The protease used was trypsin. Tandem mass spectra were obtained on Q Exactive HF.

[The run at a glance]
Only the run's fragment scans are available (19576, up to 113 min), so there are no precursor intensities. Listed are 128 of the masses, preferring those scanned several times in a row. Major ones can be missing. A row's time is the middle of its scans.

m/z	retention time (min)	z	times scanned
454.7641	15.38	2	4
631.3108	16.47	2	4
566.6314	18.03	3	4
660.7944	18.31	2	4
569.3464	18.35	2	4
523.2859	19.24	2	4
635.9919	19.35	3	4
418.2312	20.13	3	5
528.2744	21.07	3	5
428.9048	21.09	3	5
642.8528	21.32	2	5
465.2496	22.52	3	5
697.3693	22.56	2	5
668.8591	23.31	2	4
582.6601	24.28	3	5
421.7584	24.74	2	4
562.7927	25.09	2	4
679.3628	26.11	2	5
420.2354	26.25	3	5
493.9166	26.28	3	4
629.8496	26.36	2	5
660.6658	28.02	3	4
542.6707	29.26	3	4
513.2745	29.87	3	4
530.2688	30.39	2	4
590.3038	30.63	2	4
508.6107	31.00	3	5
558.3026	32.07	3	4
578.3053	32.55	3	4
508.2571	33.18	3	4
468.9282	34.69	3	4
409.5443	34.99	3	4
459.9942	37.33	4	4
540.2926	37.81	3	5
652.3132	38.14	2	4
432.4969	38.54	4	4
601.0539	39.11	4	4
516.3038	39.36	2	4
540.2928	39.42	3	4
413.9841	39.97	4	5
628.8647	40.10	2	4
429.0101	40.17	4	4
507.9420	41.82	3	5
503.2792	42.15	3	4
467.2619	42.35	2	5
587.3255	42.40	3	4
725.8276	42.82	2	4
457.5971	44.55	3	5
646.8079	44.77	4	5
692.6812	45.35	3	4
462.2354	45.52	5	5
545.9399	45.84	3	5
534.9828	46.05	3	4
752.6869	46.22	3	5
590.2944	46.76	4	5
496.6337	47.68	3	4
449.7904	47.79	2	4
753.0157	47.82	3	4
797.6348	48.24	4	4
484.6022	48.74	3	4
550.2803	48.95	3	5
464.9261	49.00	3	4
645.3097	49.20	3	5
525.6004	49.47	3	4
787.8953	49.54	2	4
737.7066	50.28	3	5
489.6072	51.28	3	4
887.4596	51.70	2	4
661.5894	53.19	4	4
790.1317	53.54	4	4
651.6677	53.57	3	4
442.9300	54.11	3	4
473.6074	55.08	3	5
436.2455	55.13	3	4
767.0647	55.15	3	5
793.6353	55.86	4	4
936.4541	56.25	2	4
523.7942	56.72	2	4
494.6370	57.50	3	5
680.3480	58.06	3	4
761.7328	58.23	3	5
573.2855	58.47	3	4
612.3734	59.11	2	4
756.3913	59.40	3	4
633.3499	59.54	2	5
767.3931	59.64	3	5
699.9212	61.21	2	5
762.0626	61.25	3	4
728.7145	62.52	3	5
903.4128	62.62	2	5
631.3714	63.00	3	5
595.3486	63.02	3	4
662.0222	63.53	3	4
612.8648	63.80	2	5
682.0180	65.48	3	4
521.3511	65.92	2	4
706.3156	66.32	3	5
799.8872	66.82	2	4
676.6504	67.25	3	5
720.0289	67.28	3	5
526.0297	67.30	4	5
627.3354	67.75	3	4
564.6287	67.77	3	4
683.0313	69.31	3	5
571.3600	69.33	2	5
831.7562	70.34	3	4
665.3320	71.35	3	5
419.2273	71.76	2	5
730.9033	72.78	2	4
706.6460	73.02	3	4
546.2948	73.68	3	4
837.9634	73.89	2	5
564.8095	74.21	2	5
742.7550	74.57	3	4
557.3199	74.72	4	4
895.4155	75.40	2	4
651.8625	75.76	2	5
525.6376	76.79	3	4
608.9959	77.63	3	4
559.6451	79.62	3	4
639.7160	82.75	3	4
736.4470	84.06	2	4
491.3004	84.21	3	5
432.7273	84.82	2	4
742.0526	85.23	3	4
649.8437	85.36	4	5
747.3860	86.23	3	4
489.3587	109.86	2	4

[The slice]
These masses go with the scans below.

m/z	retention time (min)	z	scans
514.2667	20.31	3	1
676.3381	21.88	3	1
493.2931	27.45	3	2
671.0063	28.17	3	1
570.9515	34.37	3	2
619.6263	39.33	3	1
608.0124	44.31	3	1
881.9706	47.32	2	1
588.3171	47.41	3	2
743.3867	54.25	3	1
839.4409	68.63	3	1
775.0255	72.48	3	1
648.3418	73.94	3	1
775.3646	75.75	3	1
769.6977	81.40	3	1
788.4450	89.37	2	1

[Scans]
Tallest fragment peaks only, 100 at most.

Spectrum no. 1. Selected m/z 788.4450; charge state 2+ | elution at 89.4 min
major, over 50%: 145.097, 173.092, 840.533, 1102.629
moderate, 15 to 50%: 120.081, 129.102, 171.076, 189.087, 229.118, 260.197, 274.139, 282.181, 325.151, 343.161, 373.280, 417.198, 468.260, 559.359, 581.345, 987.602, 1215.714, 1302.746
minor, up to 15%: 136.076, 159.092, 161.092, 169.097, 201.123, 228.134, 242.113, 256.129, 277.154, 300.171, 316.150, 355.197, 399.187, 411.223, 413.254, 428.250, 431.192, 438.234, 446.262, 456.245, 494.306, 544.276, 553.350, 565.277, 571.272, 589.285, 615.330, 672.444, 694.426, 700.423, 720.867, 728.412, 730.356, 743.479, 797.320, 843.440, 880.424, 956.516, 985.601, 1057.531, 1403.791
First choice: TATSLDFPALWLLK, very strong, 99%
Annotation: b2 = 173.092; y7 = 840.533; y9 = 1102.629; a2 = 145.097; y8 = 987.602; int PALWL = 581.345; y4 = 559.359; b4-H2O = 343.161; b3 = 274.139; y2 = 260.197; F immonium = 120.081; int TS-H2O = 171.076; y10 = 1215.714; y11 = 1302.746; int TS = 189.087; y3 = 373.280; int PAL = 282.181; int PALW = 468.260; int TSLD = 417.198; y1-H2O = 129.102; int LD = 229.118; int SLD = 316.150; int SL = 201.123; int LWL = 413.254; int LW = 300.171; b3-H2O = 256.129; b5-H2O = 456.245; int TS-CO = 161.092; int PA = 169.097; W immonium = 159.092; int PALWLL = 694.426; y12 = 1403.791; y5 = 672.444; int DFPA = 431.192; y6 = 743.479; b6-H2O = 571.272; b6 = 589.285; y8²⁺ = 494.306

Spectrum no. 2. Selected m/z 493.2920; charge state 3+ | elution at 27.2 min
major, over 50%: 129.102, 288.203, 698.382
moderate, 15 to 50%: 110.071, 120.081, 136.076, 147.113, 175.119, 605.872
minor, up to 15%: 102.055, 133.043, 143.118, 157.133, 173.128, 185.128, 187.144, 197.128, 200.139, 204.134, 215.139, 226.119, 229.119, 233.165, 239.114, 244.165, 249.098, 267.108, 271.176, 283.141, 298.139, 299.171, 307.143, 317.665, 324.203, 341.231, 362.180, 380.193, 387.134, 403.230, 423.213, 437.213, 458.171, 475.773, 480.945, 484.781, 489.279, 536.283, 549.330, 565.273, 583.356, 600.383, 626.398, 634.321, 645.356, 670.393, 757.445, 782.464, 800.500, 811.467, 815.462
First choice: HEIGQIAVNALRR with an M+1 precursor, strong, 90%
Annotation: H immonium = 110.071; y1 = 175.119; y11²⁺ = 605.872; y12²⁺ = 670.393; b2 = 267.108; E immonium = 102.055; a2 = 239.114; y10²⁺ = 549.330; b2-H2O = 249.098; int ALR = 341.231; b4 = 437.213; b3-H2O = 362.180; b5 = 565.273; int IGQ = 299.171; y7-NH3 = 782.464; b5²⁺ = 283.141; b3 = 380.193

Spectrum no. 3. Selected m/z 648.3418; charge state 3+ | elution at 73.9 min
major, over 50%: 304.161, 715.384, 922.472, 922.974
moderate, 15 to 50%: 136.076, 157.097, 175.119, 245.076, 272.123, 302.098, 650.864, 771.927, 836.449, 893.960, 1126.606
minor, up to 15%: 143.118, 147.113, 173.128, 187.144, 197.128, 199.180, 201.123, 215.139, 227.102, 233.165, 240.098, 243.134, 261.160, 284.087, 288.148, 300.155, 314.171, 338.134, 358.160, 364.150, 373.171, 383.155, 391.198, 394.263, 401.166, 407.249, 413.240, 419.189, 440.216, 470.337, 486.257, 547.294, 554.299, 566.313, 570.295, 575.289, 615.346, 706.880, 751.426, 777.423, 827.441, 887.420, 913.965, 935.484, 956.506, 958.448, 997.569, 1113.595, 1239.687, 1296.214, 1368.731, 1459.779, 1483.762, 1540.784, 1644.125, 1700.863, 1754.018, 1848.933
First choice: VGEEVEAVILTLDRDER, very strong, 99%
Annotation: y2 = 304.161; y16²⁺ isotope = 922.974; y16²⁺ = 922.472; y12²⁺ = 715.384; y15²⁺ = 893.960; y11²⁺ = 650.864; y1 = 175.119; b2 = 157.097; int DE = 245.076; int LT = 215.139; y10²⁺ = 615.346; y7-NH3 = 887.420; y9-NH3 = 1113.595; y4 = 575.289; y16-NH3²⁺ = 913.965; int LT-CO = 187.144; int LT-H2O = 197.128; b13 = 1368.731; int VEA = 300.155; int EAVI = 413.240; y4²⁺ = 288.148; int EEV = 358.160; y3 = 419.189

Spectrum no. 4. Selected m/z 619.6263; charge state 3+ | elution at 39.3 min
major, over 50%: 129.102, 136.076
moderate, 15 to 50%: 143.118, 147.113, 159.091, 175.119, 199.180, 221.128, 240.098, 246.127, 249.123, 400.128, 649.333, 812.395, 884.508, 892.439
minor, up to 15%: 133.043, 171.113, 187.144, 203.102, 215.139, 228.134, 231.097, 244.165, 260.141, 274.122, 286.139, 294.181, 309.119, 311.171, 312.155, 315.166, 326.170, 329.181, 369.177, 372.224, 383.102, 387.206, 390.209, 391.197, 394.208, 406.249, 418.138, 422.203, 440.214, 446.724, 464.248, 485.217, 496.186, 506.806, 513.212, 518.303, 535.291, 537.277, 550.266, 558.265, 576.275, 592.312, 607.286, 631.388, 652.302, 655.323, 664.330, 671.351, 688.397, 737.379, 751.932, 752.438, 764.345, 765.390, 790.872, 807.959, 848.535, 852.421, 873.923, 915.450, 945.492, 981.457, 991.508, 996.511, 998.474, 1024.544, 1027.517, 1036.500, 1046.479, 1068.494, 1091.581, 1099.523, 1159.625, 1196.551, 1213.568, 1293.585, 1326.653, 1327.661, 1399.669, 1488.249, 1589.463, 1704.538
First choice: EQC[+57.0215]IINTWYGGEMKK, very strong, 99%
Annotation: y1-H2O = 129.102; Y immonium = 136.076; W immonium = 159.091; y1 = 147.113; y7 = 812.395; y6 = 649.333; b3-H2O = 400.128; b2-H2O = 240.098; y8 = 998.474; C(cam) immonium = 133.043; int INT = 329.181; y9 = 1099.523; y10 = 1213.568; y11 isotope = 1327.661; y11 = 1326.653; b4-H2O = 513.212; y3 = 406.249; y8-NH3 = 981.457; int INT-H2O = 311.171; b3 = 418.138; int C[+57.0215]II = 387.206; y10²⁺ = 607.286; y5 = 592.312; y9²⁺ = 550.266; y4 = 535.291

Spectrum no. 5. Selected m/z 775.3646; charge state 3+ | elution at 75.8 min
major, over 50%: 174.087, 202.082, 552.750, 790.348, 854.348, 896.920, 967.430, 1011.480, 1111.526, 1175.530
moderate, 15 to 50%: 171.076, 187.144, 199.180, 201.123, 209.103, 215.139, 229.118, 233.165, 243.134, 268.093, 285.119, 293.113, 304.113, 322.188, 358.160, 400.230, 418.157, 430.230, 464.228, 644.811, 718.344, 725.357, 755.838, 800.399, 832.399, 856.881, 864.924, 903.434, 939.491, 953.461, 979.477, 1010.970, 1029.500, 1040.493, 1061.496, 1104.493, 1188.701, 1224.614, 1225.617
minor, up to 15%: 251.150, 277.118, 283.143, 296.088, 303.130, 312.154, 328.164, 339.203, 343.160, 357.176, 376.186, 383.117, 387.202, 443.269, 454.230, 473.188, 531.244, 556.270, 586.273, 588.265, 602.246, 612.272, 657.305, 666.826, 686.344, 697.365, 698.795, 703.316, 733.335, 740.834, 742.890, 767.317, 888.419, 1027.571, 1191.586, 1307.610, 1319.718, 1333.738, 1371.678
First choice: NSTDLEDLFIAHISGMDAM[+15.9949]AR with an M+1 precursor, strong, 95%
Annotation: y8 = 854.348; b2 = 202.082; a2 = 174.087; y11-CH4SO = 1111.526; y16²⁺ = 896.920; y8-CH4SO = 790.348; y9 = 967.430; y11 = 1175.530; y18²⁺ isotope = 1011.480; y10²⁺ = 552.750; int DLE = 358.160; y17²⁺ = 953.461; y10 = 1104.493; y10-CH4SO = 1040.493; y4 = 464.228; y13²⁺ = 718.344; y16-CH4SO²⁺ = 864.924; y15²⁺ = 832.399; y19-CH4SO²⁺ = 1029.500; b4 = 418.157; y9-CH4SO = 903.434; b3-H2O = 285.119; y12²⁺ = 644.811; y12-CH4SO isotope = 1225.617; y19²⁺ = 1061.496; y4-CH4SO = 400.230; y15-CH4SO²⁺ = 800.399; int STD = 304.113; y12-CH4SO = 1224.614; int IAH = 322.188; y18²⁺ = 1010.970; int DLED = 473.188; int DLF = 376.186; y13-CH4SO²⁺ = 686.344; y7 = 767.317; y7-CH4SO = 703.316; y11²⁺ = 588.265; y13-CH4SO = 1371.678; y11-CH4SO²⁺ = 556.270; b5 = 531.244; b3 = 303.130

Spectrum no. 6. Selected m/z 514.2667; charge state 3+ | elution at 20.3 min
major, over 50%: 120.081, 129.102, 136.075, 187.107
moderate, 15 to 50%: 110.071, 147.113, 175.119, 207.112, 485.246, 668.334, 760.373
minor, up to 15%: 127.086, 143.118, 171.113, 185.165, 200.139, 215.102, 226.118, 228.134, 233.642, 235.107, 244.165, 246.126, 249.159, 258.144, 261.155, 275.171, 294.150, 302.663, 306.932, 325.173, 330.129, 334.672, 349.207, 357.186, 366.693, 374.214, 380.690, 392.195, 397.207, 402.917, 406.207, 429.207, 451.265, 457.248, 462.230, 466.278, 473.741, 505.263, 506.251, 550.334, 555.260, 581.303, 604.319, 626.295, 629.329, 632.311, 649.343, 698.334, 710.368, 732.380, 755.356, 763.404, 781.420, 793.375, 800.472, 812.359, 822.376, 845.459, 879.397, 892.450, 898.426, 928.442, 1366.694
First choice: AREQFQLSDYKR, very strong, 99%
Annotation: F immonium = 120.081; Y immonium = 136.075; y1 = 175.119; y5 = 668.334; b4 = 485.246; b6 = 760.373; y6 = 781.420; b5 = 632.311; y3 = 466.278; y4 = 581.303; y3²⁺ = 233.642; a5 = 604.319; y5²⁺ = 334.672; b6²⁺ = 380.690; y7-NH3 = 892.450; a6 = 732.380; y6-H2O = 763.404; b3 = 357.186; a4 = 457.248

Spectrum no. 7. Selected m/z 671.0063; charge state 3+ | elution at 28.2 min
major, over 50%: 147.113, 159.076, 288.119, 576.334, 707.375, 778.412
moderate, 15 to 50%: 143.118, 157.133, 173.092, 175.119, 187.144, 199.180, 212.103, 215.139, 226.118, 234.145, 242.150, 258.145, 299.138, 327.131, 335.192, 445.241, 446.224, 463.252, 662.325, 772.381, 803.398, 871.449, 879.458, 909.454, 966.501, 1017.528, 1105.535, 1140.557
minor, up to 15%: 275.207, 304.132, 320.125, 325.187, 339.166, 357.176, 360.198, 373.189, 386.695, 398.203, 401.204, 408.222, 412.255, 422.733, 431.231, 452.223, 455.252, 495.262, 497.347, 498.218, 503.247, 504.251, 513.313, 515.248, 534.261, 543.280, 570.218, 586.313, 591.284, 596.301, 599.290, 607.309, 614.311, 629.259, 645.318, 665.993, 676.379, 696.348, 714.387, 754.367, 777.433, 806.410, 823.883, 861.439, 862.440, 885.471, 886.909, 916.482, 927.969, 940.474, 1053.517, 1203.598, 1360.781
First choice: SAELNKEVSSSTAMIQTSK, very strong, 99%
Annotation: y7 = 778.412; y6 = 707.375; b2 = 159.076; y5 = 576.334; y1 = 147.113; b3 = 288.119; y8 = 879.458; y3 = 335.192; b7 = 772.381; y4 = 463.252; b8 = 871.449; y9 = 966.501; y4-NH3 = 446.224; y4-H2O = 445.241; y2 = 234.145; y11 = 1140.557; int IQ = 242.150; int TA = 173.092; int KE = 258.145; y10 = 1053.517; b9-H2O = 940.474; y16²⁺ = 862.440; b7-H2O = 754.367; b5 = 515.248; b7²⁺ = 386.695; int MIQ = 373.189; b5-NH3 = 498.218; int ELN-H2O = 339.166; b4 = 401.204; int TAM = 304.132; int ELN = 357.176; y8-H2O²⁺ = 431.231

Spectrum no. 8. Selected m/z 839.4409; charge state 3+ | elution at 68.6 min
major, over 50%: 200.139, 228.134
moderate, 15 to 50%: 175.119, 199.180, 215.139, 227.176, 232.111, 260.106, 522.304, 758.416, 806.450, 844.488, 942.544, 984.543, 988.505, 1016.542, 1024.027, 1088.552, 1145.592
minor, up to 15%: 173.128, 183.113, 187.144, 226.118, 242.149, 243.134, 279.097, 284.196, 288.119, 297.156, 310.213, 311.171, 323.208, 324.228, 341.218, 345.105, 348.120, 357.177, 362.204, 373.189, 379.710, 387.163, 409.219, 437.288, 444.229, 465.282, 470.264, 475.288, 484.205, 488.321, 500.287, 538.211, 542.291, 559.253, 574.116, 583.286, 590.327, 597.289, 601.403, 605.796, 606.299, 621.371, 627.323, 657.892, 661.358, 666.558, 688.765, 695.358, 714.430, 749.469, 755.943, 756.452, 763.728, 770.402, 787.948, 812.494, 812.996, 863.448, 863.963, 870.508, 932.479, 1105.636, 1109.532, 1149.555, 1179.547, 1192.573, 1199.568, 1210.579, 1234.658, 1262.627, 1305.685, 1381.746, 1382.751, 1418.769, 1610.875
First choice: NILEASYDTKFEEINKVLFSR, very strong, 99%
Annotation: a2 = 200.139; b2 = 228.134; y17²⁺ = 1024.027; y18²⁺ = 1088.552; y1 = 175.119; y16²⁺ = 988.505; y4 = 522.304; y11 isotope = 1382.751; y11 = 1381.746; b3 = 341.218; y9 = 1105.636; y13 = 1610.875; y19³⁺ = 763.728; y5 = 621.371; y6 = 749.469; int EAS = 288.119; int KVLF = 488.321; y3 = 409.219; b3-H2O = 323.208; int EIN = 357.177; b4 = 470.264

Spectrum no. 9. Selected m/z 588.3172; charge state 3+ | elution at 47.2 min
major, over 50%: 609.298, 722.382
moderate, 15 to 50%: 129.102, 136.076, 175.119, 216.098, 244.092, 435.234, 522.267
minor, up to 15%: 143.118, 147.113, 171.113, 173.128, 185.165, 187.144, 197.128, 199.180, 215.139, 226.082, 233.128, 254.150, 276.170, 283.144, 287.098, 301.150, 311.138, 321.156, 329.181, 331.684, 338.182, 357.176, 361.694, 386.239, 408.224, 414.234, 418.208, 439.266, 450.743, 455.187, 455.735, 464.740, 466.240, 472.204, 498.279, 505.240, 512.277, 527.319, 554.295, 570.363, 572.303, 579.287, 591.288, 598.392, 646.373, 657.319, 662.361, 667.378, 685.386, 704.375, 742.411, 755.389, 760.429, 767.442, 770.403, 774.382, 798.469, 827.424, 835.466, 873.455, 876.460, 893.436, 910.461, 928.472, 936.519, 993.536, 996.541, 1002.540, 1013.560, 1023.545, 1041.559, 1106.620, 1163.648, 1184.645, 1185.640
First choice: NELDKGIGTIISSPYR, very strong, 99%
Annotation: y5 = 609.298; y6 = 722.382; y4 = 522.267; b2 = 244.092; a2 = 216.098; y3 = 435.234; Y immonium = 136.076; y1 = 175.119; b9 = 928.472; b9-H2O = 910.461; b2-H2O = 226.082; y3-NH3 = 418.208; y9 = 993.536; int TI-CO = 187.144; b10 = 1041.559; y7 = 835.466; b3 = 357.176; int TI = 215.139; b10-H2O = 1023.545; b9-H2O²⁺ = 455.735; b7 = 770.403; int GI-CO = 143.118; int GI = 171.113; int TI-H2O = 197.128; y11 = 1163.648; int LDKG = 414.234; y14²⁺ = 760.429; y6-H2O = 704.375; y5-H2O = 591.288; y12²⁺ = 646.373; b6 = 657.319; y4-NH3 = 505.240; b4 = 472.204; y8 = 936.519; a7 = 742.411; a3 = 329.181; b8 = 827.424; y2-NH3 = 321.156; y6²⁺ = 361.694; b10-H2O²⁺ = 512.277; a10 = 1013.560; y2 = 338.182; b9²⁺ = 464.740; y10 = 1106.620; int DKG = 301.150

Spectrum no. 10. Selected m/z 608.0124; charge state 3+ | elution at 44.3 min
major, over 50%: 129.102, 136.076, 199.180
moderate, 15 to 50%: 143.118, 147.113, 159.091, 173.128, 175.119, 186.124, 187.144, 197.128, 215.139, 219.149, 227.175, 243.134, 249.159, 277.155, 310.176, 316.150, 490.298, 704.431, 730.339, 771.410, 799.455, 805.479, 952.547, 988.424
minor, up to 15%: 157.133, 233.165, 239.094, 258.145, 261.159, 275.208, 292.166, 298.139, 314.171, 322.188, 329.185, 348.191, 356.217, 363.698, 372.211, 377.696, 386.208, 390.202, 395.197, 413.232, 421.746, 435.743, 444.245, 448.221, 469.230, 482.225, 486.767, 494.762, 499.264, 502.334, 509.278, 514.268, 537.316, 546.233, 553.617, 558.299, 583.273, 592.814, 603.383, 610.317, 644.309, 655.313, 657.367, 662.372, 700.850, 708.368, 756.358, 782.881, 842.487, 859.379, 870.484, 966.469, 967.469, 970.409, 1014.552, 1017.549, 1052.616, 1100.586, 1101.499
First choice: RKGTDVNVFTTILTTR, very strong, 99%
Annotation: y7 = 805.479; y1 = 175.119; y8 = 952.547; y6 = 704.431; y4 = 490.298; int TDV = 316.150; b7 = 771.410; y5 = 603.383; int TDV-H2O = 298.139; b8 = 870.484; b5 = 558.299; b7-NH3²⁺ = 377.696; b7²⁺ = 386.208; a8 = 842.487; b8²⁺ = 435.743; int VFT = 348.191; b6²⁺ = 329.185; b6 = 657.367; b9 = 1017.549; b9²⁺ = 509.278; b10-H2O = 1100.586

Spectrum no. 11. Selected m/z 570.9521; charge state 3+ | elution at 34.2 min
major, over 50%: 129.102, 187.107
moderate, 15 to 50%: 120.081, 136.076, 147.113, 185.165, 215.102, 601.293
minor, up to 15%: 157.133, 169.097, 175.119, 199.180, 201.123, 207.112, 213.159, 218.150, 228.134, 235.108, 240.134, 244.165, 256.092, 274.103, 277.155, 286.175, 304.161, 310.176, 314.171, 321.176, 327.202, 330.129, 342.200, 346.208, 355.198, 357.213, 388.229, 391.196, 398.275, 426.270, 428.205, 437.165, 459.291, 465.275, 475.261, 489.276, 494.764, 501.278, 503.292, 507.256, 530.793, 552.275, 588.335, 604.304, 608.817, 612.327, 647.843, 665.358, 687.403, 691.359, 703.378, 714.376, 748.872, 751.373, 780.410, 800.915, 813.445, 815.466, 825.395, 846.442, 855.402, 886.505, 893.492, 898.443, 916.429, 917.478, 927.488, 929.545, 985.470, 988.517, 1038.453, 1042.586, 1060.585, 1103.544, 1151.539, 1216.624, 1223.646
First choice: DVDSAYMNKVELQAK, very strong, 99%
Annotation: a2 = 187.107; y1-H2O = 129.102; Y immonium = 136.076; y1 = 147.113; b2 = 215.102; y13²⁺ = 748.872; int DSA-H2O = 256.092; y2-NH3 = 201.123; y2 = 218.150; int AY-CO = 207.112; y6 = 687.403; int DSA = 274.103; y8 = 929.545; y9 = 1060.585; y10²⁺ = 612.327; int AY = 235.108; y12²⁺ = 691.359; y5 = 588.335; y4 = 459.291; int DSAY = 437.165; y11²⁺ = 647.843; b3 = 330.129; y9²⁺ = 530.793; y10 = 1223.646; y3 = 346.208; int VEL = 342.200; int KVE = 357.213; y8²⁺ = 465.275

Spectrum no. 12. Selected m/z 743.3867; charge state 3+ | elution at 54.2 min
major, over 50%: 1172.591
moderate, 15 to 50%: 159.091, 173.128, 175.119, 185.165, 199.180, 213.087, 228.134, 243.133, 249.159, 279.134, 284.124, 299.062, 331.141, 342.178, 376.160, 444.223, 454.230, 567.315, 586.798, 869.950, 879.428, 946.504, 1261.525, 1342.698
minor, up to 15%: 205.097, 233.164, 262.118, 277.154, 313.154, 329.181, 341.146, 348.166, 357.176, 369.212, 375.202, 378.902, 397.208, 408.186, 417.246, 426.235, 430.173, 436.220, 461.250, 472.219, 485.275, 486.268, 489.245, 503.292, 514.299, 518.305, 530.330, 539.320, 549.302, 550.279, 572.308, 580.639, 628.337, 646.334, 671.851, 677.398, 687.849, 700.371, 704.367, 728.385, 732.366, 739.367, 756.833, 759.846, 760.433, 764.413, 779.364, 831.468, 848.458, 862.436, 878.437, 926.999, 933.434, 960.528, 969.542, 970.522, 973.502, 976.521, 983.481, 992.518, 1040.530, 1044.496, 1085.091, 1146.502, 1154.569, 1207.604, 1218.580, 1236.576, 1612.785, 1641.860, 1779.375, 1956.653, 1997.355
First choice: FGGNLPDAVGIPEEQLREASK with an M+1 precursor, strong, 90%
Annotation: y16²⁺ = 869.950; b4 = 376.160; a5 = 461.250; b2 = 205.097; b3 = 262.118; b5-NH3 = 472.219; b5 = 489.245; y13²⁺ = 728.385; y7 = 831.468; a4 = 348.166; y20²⁺ = 1040.530; y5-H2O = 572.308

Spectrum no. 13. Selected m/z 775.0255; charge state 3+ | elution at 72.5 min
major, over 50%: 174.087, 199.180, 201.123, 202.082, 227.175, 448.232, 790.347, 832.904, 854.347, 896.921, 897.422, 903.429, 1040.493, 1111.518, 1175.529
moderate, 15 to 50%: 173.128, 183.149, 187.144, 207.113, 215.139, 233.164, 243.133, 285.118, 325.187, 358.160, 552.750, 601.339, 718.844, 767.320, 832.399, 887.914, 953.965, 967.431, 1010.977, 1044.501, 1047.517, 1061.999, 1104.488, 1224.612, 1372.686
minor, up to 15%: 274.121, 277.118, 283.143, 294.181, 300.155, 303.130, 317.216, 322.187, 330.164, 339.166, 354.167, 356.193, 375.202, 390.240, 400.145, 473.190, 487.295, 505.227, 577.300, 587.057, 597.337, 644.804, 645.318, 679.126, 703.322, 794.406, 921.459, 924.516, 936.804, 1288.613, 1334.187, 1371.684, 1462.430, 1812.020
First choice: NSTDLEDLFIAHISGM[+15.9949]DAMAR, strong, 95%
Annotation: b2 = 202.082; y8 = 854.347; y16²⁺ isotope = 897.422; a2 = 174.087; y15²⁺ isotope = 832.904; y8-CH4SO = 790.347; y9-CH4SO = 903.429; y4 = 448.232; y16²⁺ = 896.921; y11 = 1175.529; y10-CH4SO = 1040.493; y10 = 1104.488; y9 = 967.431; y12-CH4SO = 1224.612; y15²⁺ = 832.399; int DLE = 358.160; b3-H2O = 285.118; y10²⁺ = 552.750; y7 = 767.320; y18²⁺ = 1010.977; y13-CH4SO isotope = 1372.686; y16-H2O²⁺ = 887.914; y13-CH4SO = 1371.684; y7-CH4SO = 703.322; int IAH = 322.187; int EDLF = 505.227; y12 = 1288.613; b4-H2O = 400.145; int DLED = 473.190; y12²⁺ = 644.804; int TDL = 330.164; b3 = 303.130; int AMA = 274.121

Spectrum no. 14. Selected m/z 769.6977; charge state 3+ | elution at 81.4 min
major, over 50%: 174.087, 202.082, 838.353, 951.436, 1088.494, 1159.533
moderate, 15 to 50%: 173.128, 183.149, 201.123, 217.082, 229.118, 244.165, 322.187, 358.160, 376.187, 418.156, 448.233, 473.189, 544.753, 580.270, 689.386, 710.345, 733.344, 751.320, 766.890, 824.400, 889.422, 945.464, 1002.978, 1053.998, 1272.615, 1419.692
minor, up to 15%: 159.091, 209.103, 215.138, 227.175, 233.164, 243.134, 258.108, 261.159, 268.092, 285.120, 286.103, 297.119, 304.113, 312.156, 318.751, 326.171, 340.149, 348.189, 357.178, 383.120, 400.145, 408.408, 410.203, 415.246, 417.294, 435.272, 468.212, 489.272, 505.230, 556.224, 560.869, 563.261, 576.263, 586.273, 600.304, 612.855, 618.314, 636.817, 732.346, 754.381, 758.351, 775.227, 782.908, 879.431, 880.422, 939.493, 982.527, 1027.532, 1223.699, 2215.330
Compared with scan 13, this peptide measures about 15.98 Da lighter. Shared peaks include that scan's b2 and y4. Moved by the same mass, divided by the ion's charge: that scan's y7 to 751.320, y8 to 838.353, y9 to 951.436, y10 to 1088.494, y10²⁺ to 544.753.
First choice: NSTDLEDLFIAHISGMDAMAR, very strong, 99%
Annotation: y8 = 838.353; y9 = 951.436; y11 = 1159.533; b2 = 202.082; y10 = 1088.494; a2 = 174.087; y4 = 448.233; int DLE = 358.160; y15²⁺ = 824.400; int IS = 201.123; y14²⁺ = 766.890; y17²⁺ = 945.464; y10²⁺ = 544.753; y12 = 1272.615; y7 = 751.320; y18²⁺ = 1002.978; b4 = 418.156; y11²⁺ = 580.270; y13 = 1419.692; y13²⁺ = 710.345; int TD = 217.082; int IS-CO = 173.128; int DLF = 376.187; int DL = 229.118; int DLED = 473.189; int IAH = 322.187; int LE = 243.134; int LE-CO = 215.138; int LF-CO = 233.164; b3-NH3 = 286.103; int LF = 261.159; b4-H2O = 400.145; int AH = 209.103; int STD = 304.113; y12²⁺ = 636.817; b3-H2O = 285.120; int EDLF = 505.230; int DLE-H2O = 340.149; y5 = 563.261; int DLFI = 489.272; int IAHI = 435.272

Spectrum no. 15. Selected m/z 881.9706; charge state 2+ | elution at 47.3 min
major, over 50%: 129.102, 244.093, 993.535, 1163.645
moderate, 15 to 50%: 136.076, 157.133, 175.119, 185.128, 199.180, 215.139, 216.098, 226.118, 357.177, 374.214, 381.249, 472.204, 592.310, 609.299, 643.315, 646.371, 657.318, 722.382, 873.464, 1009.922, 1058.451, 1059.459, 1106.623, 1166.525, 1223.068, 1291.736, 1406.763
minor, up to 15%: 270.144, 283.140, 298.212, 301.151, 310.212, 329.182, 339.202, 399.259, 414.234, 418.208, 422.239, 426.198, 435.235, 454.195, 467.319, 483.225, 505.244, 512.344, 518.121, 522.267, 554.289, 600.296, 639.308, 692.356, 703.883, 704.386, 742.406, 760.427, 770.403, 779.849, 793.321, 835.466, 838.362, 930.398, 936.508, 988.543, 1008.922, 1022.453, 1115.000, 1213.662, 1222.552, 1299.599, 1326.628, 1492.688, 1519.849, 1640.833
The same neutral mass as scan 9, at another charge and at about the same time. Shared peaks include that scan's y6, y7, y8, y9, y10, y11, y12²⁺ and y14²⁺.
First choice: NELDKGIGTIISSPYR, very strong, 99%
Annotation: b2 = 244.093; y11 = 1163.645; y9 = 993.535; Y immonium = 136.076; a2 = 216.098; y13 = 1406.763; y1 = 175.119; b3 = 357.177; y12²⁺ = 646.371; parent-NH3²⁺ = 873.464; y5 = 609.299; y6 = 722.382; b4 = 472.204; y10 = 1106.623; b6 = 657.318; y12 = 1291.736; int TI = 215.139; y8 = 936.508; b7 = 770.403; y14²⁺ = 760.427; y3-NH3 = 418.208; y3 = 435.235; y4 = 522.267; y14 = 1519.849; y7 = 835.466; b6-H2O = 639.308; int DKG = 301.151; int LDKG = 414.234; y13²⁺ isotope = 704.386; y13²⁺ = 703.883; a7 = 742.406; b4-H2O = 454.195; b5 = 600.296; y4-NH3 = 505.244; a3 = 329.182

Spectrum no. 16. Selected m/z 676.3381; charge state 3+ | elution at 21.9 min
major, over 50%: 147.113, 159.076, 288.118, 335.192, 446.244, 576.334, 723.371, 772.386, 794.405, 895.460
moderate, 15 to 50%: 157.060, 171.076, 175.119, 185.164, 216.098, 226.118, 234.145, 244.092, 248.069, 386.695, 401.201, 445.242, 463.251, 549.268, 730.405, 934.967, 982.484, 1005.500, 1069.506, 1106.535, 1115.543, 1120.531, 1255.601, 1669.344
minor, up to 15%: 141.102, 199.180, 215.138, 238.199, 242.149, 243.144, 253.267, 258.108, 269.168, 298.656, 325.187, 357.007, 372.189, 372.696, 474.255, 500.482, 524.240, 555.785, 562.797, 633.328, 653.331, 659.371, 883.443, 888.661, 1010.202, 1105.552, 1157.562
Relative to scan 7, this peptide measures about 16.00 Da heavier. The peaks in common include scan 7's b4, b7, b7²⁺, y1, y2, y3, y4 and y5. Shifted by that mass: that scan's y6 to 723.371, y7 to 794.405, y8 to 895.460, y9 to 982.484, y10 to 1069.506.
First choice: SAELNKEVSSSTAM[+15.9949]IQTSK, very strong, 99%
Annotation: b2 = 159.076; b7 = 772.386; y3 = 335.192; b3 = 288.118; y8 = 895.460; y1 = 147.113; y6 = 723.371; y7 = 794.405; y5 = 576.334; y4 = 463.251; y2 = 234.145; y9 = 982.484; b7²⁺ = 386.695; y7-CH4SO = 730.405; y4-H2O = 445.242; y10 = 1069.506; b4 = 401.201; y17²⁺ = 934.967; y6-CH4SO = 659.371; int NKE = 372.189; int NK = 243.144; int IQ = 242.149

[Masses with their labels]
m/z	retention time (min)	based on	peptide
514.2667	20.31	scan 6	AREQFQLSDYKR
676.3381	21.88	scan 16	SAELNKEVSSSTAM[+15.9949]IQTSK
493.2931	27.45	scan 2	HEIGQIAVNALRR with an M+1 precursor
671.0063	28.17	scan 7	SAELNKEVSSSTAMIQTSK
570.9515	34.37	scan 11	DVDSAYMNKVELQAK
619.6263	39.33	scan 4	EQC[+57.0215]IINTWYGGEMKK
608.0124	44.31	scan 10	RKGTDVNVFTTILTTR
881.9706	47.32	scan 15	NELDKGIGTIISSPYR
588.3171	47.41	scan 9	NELDKGIGTIISSPYR
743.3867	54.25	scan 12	FGGNLPDAVGIPEEQLREASK with an M+1 precursor
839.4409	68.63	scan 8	NILEASYDTKFEEINKVLFSR
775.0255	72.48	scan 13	NSTDLEDLFIAHISGM[+15.9949]DAMAR
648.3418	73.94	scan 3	VGEEVEAVILTLDRDER
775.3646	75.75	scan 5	NSTDLEDLFIAHISGMDAM[+15.9949]AR with an M+1 precursor
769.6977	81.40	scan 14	NSTDLEDLFIAHISGMDAMAR
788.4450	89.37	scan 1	TATSLDFPALWLLK